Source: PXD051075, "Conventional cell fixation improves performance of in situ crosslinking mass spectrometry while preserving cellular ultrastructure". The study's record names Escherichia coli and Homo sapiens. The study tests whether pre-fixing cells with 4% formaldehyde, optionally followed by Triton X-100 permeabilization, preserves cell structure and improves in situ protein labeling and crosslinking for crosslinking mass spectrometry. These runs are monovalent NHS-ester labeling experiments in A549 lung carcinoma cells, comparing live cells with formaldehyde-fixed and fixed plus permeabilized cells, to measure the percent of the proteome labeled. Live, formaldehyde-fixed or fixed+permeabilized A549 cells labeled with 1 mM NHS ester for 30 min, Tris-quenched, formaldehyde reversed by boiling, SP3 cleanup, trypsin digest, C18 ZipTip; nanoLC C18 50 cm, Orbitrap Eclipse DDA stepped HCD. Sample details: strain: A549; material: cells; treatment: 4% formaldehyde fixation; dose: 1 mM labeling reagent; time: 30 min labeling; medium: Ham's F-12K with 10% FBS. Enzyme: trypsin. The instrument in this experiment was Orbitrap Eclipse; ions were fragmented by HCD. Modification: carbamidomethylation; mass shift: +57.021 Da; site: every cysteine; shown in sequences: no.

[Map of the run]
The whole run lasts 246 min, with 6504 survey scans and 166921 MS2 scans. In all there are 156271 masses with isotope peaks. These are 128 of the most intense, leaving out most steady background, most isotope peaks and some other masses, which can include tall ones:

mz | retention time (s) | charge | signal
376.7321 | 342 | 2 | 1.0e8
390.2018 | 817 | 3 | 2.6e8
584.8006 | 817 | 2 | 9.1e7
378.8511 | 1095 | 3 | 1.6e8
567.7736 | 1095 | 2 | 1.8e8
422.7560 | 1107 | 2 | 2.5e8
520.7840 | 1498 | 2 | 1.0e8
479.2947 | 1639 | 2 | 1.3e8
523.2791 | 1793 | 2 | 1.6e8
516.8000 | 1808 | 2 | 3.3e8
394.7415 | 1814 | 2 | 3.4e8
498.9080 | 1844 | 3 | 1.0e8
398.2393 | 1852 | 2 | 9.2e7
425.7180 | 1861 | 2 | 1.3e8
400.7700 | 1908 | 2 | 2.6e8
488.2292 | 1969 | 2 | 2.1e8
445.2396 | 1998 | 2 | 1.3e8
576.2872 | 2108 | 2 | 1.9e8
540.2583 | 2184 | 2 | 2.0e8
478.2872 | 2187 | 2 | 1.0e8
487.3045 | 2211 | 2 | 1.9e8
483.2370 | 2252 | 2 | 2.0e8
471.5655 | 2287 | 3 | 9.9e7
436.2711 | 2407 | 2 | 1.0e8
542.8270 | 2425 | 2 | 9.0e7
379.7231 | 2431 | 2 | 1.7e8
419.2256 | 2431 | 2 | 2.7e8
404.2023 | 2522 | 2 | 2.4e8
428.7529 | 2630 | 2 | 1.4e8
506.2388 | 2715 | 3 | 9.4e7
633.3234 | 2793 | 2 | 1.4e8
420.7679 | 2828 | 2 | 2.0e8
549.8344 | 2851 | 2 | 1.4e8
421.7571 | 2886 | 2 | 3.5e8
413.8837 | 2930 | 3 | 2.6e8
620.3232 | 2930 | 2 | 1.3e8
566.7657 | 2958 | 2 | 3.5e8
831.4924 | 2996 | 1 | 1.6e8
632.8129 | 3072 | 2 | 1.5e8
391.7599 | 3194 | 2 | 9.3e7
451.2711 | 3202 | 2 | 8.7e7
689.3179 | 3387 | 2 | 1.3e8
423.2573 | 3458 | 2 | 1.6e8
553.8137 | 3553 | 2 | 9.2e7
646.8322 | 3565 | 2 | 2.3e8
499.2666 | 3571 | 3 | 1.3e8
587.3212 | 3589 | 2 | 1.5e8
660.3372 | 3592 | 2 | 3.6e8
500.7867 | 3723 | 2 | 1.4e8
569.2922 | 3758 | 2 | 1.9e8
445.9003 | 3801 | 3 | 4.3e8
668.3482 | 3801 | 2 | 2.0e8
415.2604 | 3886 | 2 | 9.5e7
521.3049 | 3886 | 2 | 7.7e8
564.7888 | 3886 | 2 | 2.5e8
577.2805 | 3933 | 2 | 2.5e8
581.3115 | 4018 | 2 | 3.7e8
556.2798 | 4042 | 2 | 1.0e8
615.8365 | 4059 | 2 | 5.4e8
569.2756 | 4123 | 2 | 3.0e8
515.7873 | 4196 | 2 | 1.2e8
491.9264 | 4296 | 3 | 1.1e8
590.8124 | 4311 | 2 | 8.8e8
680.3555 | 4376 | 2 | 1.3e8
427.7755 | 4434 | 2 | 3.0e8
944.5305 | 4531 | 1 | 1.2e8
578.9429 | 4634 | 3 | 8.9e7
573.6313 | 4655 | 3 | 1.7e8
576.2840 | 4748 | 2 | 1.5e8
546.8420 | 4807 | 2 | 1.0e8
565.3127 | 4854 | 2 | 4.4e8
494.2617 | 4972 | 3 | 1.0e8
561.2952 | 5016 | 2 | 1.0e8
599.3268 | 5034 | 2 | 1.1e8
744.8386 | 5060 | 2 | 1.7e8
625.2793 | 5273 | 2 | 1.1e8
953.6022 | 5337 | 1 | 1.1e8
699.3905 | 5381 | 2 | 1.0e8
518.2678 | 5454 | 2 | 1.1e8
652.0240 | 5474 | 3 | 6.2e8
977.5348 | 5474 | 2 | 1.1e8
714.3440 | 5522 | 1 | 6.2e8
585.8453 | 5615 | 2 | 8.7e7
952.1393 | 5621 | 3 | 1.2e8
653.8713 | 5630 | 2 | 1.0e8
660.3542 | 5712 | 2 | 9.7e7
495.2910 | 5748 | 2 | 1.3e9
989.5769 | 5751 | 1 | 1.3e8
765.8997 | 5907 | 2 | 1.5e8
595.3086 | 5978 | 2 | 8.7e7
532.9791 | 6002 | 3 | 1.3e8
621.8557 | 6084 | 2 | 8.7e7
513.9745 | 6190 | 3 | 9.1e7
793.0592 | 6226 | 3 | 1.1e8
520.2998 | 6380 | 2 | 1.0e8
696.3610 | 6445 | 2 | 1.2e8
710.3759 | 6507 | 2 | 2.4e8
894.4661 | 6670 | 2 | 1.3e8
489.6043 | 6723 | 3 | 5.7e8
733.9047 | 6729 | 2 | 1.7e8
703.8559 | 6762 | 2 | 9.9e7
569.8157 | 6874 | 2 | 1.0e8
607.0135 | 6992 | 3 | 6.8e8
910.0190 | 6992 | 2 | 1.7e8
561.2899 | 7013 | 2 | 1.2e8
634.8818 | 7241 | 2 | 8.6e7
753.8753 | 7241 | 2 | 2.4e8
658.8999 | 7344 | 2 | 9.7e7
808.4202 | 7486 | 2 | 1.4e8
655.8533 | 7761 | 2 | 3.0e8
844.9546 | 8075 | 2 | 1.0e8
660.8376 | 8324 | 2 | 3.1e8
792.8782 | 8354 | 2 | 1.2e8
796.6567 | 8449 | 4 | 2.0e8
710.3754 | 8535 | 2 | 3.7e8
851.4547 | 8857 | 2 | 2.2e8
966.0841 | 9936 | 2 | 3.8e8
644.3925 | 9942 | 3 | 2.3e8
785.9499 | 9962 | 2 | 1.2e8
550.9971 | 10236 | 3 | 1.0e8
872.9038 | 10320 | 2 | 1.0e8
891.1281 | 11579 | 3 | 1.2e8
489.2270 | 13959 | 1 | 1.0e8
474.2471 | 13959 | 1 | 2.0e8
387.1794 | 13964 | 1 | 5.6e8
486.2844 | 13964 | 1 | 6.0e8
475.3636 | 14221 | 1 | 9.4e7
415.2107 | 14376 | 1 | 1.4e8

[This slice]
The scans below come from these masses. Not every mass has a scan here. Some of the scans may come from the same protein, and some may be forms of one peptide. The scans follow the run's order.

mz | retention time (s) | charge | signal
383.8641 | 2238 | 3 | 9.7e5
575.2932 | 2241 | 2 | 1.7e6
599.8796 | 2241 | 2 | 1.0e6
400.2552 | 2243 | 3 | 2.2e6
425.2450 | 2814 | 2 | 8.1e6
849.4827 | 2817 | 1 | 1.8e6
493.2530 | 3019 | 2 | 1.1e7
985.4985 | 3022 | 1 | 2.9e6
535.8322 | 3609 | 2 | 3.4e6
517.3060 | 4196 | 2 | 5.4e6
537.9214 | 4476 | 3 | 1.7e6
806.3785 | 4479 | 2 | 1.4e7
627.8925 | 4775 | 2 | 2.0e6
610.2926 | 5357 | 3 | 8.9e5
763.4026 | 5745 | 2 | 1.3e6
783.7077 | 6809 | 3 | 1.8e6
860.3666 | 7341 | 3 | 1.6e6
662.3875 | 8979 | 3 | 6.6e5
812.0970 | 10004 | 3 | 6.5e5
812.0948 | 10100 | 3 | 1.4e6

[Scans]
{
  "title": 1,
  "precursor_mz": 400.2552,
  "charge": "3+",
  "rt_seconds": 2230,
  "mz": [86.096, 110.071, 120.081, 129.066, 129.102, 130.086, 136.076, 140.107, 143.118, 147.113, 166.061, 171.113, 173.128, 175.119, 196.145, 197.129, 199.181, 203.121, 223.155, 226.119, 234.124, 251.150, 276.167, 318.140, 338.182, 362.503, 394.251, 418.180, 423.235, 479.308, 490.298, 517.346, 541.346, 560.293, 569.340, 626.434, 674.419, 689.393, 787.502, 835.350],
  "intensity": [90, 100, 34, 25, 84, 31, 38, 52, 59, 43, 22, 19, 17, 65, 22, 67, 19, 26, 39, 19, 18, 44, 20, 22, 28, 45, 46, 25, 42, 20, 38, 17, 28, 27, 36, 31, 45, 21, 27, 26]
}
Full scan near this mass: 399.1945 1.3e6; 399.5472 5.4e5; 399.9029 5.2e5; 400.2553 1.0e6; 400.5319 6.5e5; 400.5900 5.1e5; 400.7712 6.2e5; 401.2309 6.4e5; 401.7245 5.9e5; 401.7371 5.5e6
Candidates, best first:
1. QIGIIK(prop)TNKK [90%]
Explained peaks: y1 147.113 | y4 490.298 | y5 674.419 | y6 787.502 | y6++ 394.251 | y8++ 479.308 | y1-H2O 129.102 | y1-NH3 130.086 | imm. L/I 86.096

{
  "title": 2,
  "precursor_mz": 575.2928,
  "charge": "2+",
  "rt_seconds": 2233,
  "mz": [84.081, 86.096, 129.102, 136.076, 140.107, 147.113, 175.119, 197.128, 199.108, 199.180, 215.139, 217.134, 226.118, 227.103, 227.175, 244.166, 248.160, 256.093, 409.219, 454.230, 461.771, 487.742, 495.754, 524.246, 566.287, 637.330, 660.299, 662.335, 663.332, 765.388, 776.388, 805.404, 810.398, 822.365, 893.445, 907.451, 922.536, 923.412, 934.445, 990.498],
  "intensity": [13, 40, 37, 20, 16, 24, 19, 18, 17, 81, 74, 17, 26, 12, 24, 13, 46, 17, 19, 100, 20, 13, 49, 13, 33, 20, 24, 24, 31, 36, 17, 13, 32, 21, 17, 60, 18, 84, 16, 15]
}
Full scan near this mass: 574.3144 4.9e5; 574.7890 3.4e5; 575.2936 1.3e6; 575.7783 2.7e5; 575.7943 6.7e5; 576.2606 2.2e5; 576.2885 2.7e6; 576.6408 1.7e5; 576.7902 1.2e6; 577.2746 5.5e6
Candidates, best first:
1. ELPFGDKDTK [90%]
Explained peaks: y1 147.113 | y2 248.160 | y6 663.332 | y7 810.398 | y8 907.451 | y8++ 454.230 | y1-H2O 129.102 | a2 215.139 | precursor-H2O++ 566.287 | internal PFGDKD 660.299 | imm. K-NH3 84.081 | imm. L/I 86.096

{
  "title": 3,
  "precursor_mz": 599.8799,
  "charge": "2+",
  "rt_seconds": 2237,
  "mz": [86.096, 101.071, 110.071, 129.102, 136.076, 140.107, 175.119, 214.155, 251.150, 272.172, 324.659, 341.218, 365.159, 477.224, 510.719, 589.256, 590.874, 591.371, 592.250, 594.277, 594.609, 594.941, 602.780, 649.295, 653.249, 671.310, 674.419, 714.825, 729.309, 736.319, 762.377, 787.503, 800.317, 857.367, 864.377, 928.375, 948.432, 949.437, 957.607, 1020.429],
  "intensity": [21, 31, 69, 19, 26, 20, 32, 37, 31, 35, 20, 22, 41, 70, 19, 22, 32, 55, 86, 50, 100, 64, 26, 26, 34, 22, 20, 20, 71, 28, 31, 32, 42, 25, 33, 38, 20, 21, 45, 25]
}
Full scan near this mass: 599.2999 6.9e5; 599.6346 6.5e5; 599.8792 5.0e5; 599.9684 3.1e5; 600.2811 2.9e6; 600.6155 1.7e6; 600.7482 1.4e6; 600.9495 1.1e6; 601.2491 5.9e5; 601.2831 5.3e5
Candidates, best first:
1. QIGIIKTNK(prop)K [20%]
2. QIGIIK(prop)TNKK [20%]
Too few site-determining ions to place the modification firmly.
Explained peaks under the best match: y5 674.419 | y6 787.503 | y8 957.607 | y1-H2O 129.102 | a1 101.071 | a2 214.155 | precursor-H2O++ 590.874 | precursor-NH3++ 591.371 | imm. L/I 86.096

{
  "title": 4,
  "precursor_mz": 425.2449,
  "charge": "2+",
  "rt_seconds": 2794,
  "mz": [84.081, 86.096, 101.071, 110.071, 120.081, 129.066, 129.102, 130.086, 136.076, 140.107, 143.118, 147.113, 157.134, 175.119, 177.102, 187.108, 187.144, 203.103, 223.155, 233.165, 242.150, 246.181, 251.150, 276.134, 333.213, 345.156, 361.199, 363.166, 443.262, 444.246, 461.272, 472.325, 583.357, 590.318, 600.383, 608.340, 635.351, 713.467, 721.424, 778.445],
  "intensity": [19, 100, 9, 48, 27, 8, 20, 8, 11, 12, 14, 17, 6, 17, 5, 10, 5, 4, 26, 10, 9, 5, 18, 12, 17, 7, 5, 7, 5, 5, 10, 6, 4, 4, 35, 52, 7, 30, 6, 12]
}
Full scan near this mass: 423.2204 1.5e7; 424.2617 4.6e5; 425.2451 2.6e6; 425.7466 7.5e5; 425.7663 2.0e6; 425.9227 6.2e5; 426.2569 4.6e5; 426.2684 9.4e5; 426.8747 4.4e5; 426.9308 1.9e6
Candidates, best first:
1. AGIFQSVK [99%]
Explained peaks: y1 147.113 | y2 246.181 | y3 333.213 | y4 461.272 | y5 608.340 | y6 721.424 | y7 778.445 | b2 129.066 | b3 242.150 | y1-H2O 129.102 | y1-NH3 130.086 | y4-H2O 443.262 | y4-NH3 444.246 | a2 101.071 | internal SV 187.108 | internal FQ 276.134 | internal FQS-H2O 345.156 | internal FQS 363.166 | imm. K-NH3 84.081 | imm. L/I 86.096 | imm. F 120.081

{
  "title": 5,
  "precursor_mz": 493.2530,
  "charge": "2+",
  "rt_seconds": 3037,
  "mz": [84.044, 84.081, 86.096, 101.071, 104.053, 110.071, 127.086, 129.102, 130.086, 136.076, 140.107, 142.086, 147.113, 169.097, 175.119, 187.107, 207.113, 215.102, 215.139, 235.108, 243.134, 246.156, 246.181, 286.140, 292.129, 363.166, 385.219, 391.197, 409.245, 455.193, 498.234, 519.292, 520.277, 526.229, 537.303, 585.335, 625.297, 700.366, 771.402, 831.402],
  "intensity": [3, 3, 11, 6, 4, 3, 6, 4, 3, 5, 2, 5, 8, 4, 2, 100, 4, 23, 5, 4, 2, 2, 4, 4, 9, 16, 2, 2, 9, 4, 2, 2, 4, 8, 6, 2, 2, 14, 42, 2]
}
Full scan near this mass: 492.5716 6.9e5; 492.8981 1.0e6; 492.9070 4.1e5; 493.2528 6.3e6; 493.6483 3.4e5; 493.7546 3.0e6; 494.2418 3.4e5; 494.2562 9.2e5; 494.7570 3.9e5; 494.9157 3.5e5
Candidates, best first:
1. DVAYQYVK [99%]
Explained peaks: y1 147.113 | y2 246.181 | y3 409.245 | y4 537.303 | y5 700.366 | y6 771.402 | b2 215.102 | b3 286.140 | y1-H2O 129.102 | y1-NH3 130.086 | y4-H2O 519.292 | y4-NH3 520.277 | a2 187.107 | internal AY-CO 207.113 | internal AY 235.108 | internal YQ 292.129 | internal AYQ 363.166 | internal QYV 391.197 | internal YQY 455.193 | internal AYQY 526.229 | imm. Q-NH3 84.044 | imm. K-NH3 84.081 | imm. Q 101.071 | imm. Y 136.076

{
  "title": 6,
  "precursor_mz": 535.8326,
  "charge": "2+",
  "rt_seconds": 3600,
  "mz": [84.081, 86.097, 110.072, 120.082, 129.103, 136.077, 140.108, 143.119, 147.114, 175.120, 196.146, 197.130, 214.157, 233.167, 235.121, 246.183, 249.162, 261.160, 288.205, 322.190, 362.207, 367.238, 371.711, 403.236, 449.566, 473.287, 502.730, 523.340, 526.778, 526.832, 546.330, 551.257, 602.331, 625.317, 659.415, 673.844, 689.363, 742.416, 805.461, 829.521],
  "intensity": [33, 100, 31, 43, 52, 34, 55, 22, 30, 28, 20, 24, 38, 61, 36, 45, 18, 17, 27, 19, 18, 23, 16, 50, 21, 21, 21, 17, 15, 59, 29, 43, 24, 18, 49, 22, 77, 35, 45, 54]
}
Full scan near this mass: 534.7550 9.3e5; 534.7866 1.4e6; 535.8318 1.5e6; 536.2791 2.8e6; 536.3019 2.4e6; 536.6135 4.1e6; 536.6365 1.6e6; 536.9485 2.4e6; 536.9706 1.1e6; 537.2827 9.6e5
Relative to scan 1, the neutral mass is about 128.09 Da lighter. Recurring here: that scan's y1. Shifted by that mass: that scan's y4 to 362.207 (y3 here), y5 to 546.330 (y4 here), y6 to 659.415 (y5 here).
Candidates, best first:
1. QIGIIK(prop)TNK [90%]
Explained peaks: y1 147.114 | y2 261.160 | y3 362.207 | y4 546.330 | y5 659.415 | y7 829.521 | y1-H2O 129.103 | a2 214.157 | precursor-H2O++ 526.832 | imm. K-NH3 84.081 | imm. L/I 86.097

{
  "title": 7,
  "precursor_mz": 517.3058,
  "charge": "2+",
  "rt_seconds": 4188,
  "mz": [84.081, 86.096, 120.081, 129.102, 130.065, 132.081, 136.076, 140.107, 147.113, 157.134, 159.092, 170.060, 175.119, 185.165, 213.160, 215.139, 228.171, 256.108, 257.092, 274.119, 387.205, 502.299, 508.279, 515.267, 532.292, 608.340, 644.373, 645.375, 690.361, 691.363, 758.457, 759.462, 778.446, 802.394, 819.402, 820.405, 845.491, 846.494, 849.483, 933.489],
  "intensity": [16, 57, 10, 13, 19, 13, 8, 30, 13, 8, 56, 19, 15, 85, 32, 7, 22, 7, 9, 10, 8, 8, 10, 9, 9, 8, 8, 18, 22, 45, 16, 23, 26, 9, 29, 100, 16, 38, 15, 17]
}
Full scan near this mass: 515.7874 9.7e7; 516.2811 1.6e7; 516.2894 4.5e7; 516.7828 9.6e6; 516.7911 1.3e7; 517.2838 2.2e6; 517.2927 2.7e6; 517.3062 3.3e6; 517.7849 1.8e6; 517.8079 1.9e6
Relative to scan 4, this peptide measures about 184.12 Da heavier. The peaks in common include that scan's y1, y5 and y7.
Candidates, best first:
1. K(prop)AGIFQSVK [75%]
Explained peaks: y1 147.113 | y5 608.340 | y7 778.446 | y8 849.483 | y1-H2O 129.102 | a1 157.134 | a2 228.171 | imm. K-NH3 84.081 | imm. L/I 86.096 | imm. F 120.081

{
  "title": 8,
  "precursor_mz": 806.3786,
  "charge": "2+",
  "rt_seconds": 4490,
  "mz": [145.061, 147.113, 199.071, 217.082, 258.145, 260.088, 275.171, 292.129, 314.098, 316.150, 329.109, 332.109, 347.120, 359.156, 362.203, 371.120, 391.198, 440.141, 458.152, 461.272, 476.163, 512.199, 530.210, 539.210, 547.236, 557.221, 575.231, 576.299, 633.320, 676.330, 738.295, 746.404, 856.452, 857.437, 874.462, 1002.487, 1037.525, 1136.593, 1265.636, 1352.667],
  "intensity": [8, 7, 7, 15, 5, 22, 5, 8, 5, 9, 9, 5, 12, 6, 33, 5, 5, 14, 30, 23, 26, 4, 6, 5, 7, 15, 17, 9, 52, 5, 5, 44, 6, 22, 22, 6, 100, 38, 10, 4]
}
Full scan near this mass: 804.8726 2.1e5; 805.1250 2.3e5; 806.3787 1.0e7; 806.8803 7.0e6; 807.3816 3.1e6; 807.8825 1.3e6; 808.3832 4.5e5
Candidates, best first:
1. SGDSEVYQLGDVSQK [99%]
Explained peaks: y1 147.113 | y2 275.171 | y3 362.203 | y4 461.272 | y5 576.299 | y6 633.320 | y7 746.404 | y8 874.462 | y9 1037.525 | y10 1136.593 | y11 1265.636 | y12 1352.667 | b2 145.061 | b3 260.088 | b4 347.120 | b5 476.163 | b6 575.231 | b7 738.295 | y2-NH3 258.145 | y8-H2O 856.452 | y8-NH3 857.437 | b4-H2O 329.109 | b5-H2O 458.152 | b6-H2O 557.221 | a6 547.236 | internal SE-H2O 199.071 | internal SE 217.082 | internal YQ 292.129 | internal DSE-H2O 314.098 | internal SEV 316.150 | internal DSE 332.109 | internal GDVS 359.156 | internal VYQ 391.198

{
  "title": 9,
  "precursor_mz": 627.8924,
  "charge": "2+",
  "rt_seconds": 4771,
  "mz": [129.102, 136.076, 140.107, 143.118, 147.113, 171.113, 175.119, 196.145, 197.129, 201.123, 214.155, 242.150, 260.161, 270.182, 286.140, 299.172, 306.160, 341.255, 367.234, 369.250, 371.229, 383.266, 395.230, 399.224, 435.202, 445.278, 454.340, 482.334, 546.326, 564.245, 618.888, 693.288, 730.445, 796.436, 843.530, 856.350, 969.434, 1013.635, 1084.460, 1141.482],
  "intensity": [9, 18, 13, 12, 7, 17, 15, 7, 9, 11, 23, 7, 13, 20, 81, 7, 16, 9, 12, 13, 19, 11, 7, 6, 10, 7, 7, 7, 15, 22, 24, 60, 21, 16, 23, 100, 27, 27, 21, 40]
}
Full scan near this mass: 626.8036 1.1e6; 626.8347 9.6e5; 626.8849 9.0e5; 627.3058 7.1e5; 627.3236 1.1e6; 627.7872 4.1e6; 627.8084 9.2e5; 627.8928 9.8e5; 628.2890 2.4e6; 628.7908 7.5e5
Compared with scan 1, the neutral mass is about 56.03 Da heavier. Recurring here: that scan's y1. Moved by the same mass: scan 1's y4 to 546.326, y5 to 730.445, y6 to 843.530.
Candidates, best first:
1. QIGIIK(prop)TNK(prop)K [90%]
Explained peaks: y1 147.113 | y3 445.278 | y4 546.326 | y5 730.445 | y6 843.530 | y8 1013.635 | b2 242.150 | b3 299.172 | y1-H2O 129.102 | b4-NH3 395.230 | a2 214.155 | precursor-H2O++ 618.888

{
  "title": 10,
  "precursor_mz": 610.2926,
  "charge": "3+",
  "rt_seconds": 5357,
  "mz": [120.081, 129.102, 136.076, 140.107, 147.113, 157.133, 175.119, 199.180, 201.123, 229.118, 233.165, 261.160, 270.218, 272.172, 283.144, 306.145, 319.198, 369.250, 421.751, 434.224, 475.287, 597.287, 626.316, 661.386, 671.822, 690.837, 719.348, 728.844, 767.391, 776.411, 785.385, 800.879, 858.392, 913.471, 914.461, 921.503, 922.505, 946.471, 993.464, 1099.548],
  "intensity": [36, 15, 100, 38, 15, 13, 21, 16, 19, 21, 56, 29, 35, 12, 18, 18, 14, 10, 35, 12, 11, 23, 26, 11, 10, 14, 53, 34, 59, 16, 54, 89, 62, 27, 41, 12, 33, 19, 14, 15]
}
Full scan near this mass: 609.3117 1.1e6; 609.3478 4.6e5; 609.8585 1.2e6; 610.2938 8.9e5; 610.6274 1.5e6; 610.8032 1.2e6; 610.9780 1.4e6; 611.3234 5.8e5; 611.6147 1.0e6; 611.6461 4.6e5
Candidates, best first:
1. IDYGEYMDK(prop)NNVRR [80%]
Explained peaks: y1 175.119 | y6++ 421.751 | y9++ 626.316 | y10++ 690.837 | y11++ 719.348 | y12++ 800.879 | y13++ 858.392 | b2 229.118 | a2 201.123 | imm. Y 136.076

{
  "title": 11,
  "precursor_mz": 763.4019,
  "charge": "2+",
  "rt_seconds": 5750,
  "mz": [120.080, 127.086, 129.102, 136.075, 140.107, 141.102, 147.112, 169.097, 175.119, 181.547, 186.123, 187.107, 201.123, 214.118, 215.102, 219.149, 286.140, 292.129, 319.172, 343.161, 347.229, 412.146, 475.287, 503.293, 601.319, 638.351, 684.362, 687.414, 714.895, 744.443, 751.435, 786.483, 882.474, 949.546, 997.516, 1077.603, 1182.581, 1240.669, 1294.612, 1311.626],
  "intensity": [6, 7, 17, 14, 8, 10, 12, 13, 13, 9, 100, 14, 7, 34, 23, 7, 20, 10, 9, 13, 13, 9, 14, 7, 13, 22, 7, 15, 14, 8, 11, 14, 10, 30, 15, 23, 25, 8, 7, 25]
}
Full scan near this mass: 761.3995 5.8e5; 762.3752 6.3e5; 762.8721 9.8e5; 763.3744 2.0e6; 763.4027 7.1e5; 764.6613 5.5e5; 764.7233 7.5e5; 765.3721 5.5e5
Against scan 5, the neutral mass is about 540.30 Da heavier. Recurring here: scan 5's b2 and b3. Shifted by that mass: that scan's y1 to 687.414 (y5 here), y2 to 786.483 (y6 here), y3 to 949.546 (y7 here), y4 to 1077.603 (y8 here), y5 to 1240.669 (y9 here).
Candidates, best first:
1. DVAYQYVK(prop)K(prop)GSR [90%]
Explained peaks: y1 175.119 | y3 319.172 | y4 503.293 | y5 687.414 | y6 786.483 | y7 949.546 | y8 1077.603 | y9 1240.669 | b2 215.102 | b3 286.140 | a2 187.107 | imm. Y 136.075

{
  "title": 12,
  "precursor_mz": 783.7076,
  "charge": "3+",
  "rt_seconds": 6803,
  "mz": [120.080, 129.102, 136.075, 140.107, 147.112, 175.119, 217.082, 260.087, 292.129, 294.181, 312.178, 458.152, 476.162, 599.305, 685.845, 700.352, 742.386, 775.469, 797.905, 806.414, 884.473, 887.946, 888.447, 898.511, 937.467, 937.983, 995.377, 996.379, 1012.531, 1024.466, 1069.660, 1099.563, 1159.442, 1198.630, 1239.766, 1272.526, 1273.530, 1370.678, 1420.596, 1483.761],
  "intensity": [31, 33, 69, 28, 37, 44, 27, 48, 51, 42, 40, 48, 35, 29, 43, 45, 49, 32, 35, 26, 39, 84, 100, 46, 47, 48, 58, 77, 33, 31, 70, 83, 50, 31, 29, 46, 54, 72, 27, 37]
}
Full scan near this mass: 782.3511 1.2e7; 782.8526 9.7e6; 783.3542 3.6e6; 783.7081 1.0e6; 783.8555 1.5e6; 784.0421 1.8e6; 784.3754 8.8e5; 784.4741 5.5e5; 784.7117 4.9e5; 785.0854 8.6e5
Relative to scan 8, this peptide measures about 737.36 Da heavier. Shared peaks include scan 8's b3 and b5. Moved by the same mass: scan 8's y1 to 884.473 (y6 here), y2 to 1012.531 (y7 here), y3 to 1099.563 (y8 here), y4 to 1198.630 (y9 here), y6 to 1370.678 (y11 here).
Candidates, best first:
1. SGDSEVYQLGDVSQK(prop)TTWHR [90%]
Explained peaks: y1 175.119 | y2 312.178 | y4 599.305 | y5 700.352 | y6 884.473 | y7 1012.531 | y8 1099.563 | y9 1198.630 | y11 1370.678 | y11++ 685.845 | y12 1483.761 | y12++ 742.386 | y13++ 806.414 | y14++ 887.946 | b3 260.087 | b5 476.162 | y13-NH3++ 797.905 | b5-H2O 458.152 | internal SE 217.082 | internal YQ 292.129 | imm. Y 136.075 | y14++ 13C 888.447

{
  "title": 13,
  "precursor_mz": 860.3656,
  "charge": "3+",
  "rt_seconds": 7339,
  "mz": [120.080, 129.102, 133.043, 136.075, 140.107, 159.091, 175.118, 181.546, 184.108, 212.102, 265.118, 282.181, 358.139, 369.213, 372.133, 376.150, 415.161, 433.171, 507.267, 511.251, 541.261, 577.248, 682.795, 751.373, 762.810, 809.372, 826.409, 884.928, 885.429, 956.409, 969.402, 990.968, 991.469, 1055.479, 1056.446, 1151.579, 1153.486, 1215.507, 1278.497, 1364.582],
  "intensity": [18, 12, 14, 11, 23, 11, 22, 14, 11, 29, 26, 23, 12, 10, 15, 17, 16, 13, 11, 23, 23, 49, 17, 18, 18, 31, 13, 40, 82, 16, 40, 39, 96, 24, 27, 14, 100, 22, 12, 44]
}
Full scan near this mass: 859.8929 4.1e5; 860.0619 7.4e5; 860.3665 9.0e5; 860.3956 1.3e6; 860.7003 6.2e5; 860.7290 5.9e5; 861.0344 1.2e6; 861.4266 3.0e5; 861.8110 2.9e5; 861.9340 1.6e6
Candidates, best first:
1. GGDPK(prop)SGDWVCPNPSCGNMNFAR [35%]
Explained peaks: y1 175.118 | y4 507.267 | y7 809.372 | y8 969.402 | y10 1153.486 | y10++ 577.248 | y12 1364.582 | y12++ 682.795 | y13++ 762.810 | b5 511.251 | b9 956.409 | b10 1055.479 | b11 1215.507 | internal PN-CO 184.108 | internal PN 212.102 | internal PK(prop) 282.181 | internal PK(prop)S 369.213 | internal CPN 372.133 | internal PK(prop)SGD 541.261 | imm. F 120.080 | imm. C(cam) 133.043 | imm. W 159.091

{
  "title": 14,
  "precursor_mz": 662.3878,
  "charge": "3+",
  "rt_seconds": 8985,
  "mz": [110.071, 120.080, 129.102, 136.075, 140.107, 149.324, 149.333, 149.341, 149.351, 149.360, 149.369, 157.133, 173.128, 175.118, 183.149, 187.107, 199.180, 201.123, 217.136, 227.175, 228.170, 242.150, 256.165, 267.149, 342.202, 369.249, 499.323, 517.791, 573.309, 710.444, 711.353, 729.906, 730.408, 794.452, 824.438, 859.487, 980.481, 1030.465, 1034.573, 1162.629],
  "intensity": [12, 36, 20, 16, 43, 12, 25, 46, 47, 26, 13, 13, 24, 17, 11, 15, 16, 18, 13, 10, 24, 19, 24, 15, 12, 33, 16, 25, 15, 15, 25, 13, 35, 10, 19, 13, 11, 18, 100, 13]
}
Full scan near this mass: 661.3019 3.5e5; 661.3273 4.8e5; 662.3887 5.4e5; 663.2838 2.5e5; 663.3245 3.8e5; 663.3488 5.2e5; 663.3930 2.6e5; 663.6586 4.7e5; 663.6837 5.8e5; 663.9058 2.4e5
Candidates, best first:
1. K(prop)ALIEVLQPLIAEHQAR [90%]
Explained peaks: y1 175.118 | y6 711.353 | y7 824.438 | y9 1034.573 | y9++ 517.791 | y10 1162.629 | b2 256.165 | b3 369.249 | b6 710.444 | y10-NH3++ 573.309 | a1 157.133 | a2 228.170 | internal IEV 342.202 | imm. H 110.071

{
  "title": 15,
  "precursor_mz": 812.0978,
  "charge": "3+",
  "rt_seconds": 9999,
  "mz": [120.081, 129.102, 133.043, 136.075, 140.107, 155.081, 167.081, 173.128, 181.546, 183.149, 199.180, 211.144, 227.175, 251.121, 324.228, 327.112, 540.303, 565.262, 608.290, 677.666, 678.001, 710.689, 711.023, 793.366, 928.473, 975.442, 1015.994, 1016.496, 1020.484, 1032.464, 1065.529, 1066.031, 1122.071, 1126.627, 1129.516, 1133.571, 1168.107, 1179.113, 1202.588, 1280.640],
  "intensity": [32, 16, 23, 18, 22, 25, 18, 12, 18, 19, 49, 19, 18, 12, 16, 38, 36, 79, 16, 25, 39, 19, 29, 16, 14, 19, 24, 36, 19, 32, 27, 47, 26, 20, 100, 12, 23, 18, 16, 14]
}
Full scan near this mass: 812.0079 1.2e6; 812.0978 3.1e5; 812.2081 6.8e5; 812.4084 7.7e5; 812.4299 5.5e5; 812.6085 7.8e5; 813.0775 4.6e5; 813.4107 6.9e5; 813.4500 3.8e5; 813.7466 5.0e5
Candidates, best first:
1. QATTIIADNIIFLSDQTKEK(prop)E [30%]
2. QATTIIADNIIFLSDQTK(prop)EKE [5%]
Too few site-determining ions to place the modification firmly.
Explained peaks under the best match: y8 1020.484 | y9 1133.571 | y10 1280.640 | b9 928.473 | imm. F 120.081

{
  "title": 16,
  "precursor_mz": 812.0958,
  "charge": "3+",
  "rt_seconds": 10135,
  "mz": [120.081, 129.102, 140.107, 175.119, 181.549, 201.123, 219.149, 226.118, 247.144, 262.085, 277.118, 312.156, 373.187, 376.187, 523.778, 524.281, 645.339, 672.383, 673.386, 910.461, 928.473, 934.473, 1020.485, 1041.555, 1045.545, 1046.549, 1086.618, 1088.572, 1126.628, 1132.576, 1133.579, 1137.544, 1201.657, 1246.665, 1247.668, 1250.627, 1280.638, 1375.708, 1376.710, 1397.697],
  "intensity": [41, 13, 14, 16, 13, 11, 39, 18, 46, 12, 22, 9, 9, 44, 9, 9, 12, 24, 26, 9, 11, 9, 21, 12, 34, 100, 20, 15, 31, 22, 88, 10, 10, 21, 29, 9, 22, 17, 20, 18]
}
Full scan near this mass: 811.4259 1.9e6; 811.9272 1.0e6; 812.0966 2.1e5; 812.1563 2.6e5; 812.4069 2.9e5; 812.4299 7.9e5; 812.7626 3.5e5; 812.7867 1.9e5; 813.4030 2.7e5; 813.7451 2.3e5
Candidates, best first:
1. QATTIIADNIIFLSDQTKEK(prop)E [30%]
2. QATTIIADNIIFLSDQTK(prop)EKE [10%]
Too few site-determining ions to place the modification firmly.
Explained peaks under the best match: y8 1020.485 | y9 1133.579 | y10 1280.638 | b9 928.473 | b10 1041.555 | y11-H2O 1375.708 | b9-H2O 910.461 | imm. F 120.081 | y11-H2O 13C 1376.710

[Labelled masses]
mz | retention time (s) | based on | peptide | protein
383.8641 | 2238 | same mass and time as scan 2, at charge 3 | ELPFGDKDTK | CSDE1
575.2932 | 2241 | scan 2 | ELPFGDKDTK | CSDE1
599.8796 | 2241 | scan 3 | QIGIIKTNK(prop)K (only a guess) | TAF15 (or a close relative), if the peptide is right
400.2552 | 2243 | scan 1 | QIGIIK(prop)TNKK | TAF15 (or a close relative)
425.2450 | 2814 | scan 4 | AGIFQSVK | COX6C
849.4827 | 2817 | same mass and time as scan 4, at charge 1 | AGIFQSVK | COX6C
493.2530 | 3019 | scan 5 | DVAYQYVK | SSBP1
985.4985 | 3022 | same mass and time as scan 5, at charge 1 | DVAYQYVK | SSBP1
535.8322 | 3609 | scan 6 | QIGIIK(prop)TNK | TAF15 (or a close relative)
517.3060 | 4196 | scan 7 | K(prop)AGIFQSVK (uncertain) | COX6C, if the peptide is right
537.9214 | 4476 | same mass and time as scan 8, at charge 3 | SGDSEVYQLGDVSQK | SSBP1
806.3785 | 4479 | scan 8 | SGDSEVYQLGDVSQK | SSBP1
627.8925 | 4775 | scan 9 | QIGIIK(prop)TNK(prop)K | TAF15 (or a close relative)
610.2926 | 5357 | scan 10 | IDYGEYMDK(prop)NNVRR (uncertain) | SSBP1, if the peptide is right
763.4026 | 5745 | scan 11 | DVAYQYVK(prop)K(prop)GSR | SSBP1
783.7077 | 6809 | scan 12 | SGDSEVYQLGDVSQK(prop)TTWHR | SSBP1
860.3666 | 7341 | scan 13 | GGDPK(prop)SGDWVCPNPSCGNMNFAR (only a guess) | TAF15, if the peptide is right
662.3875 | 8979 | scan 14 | K(prop)ALIEVLQPLIAEHQAR | WARS1
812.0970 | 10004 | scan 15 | QATTIIADNIIFLSDQTKEK(prop)E (only a guess) | SSBP1, if the peptide is right
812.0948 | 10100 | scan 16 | QATTIIADNIIFLSDQTKEK(prop)E (only a guess) | SSBP1, if the peptide is right

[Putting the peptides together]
- Scans 1, 6 and 9: 2 peptides of TATA-binding protein-associated factor 2N (TAF15, Q92804). These scans cover residues 256-265 of its 592 residues. Each could also come from a close relative. Scans 3 and 13 may belong here too.
- Scans 5, 8, 11 and 12: 4 peptides of Single-stranded DNA-binding protein, mitochondrial (SSBP1, Q04837). These scans cover residues 67-86 and 96-107 of its 148 residues. Scans 10, 15 and 16 may belong here too.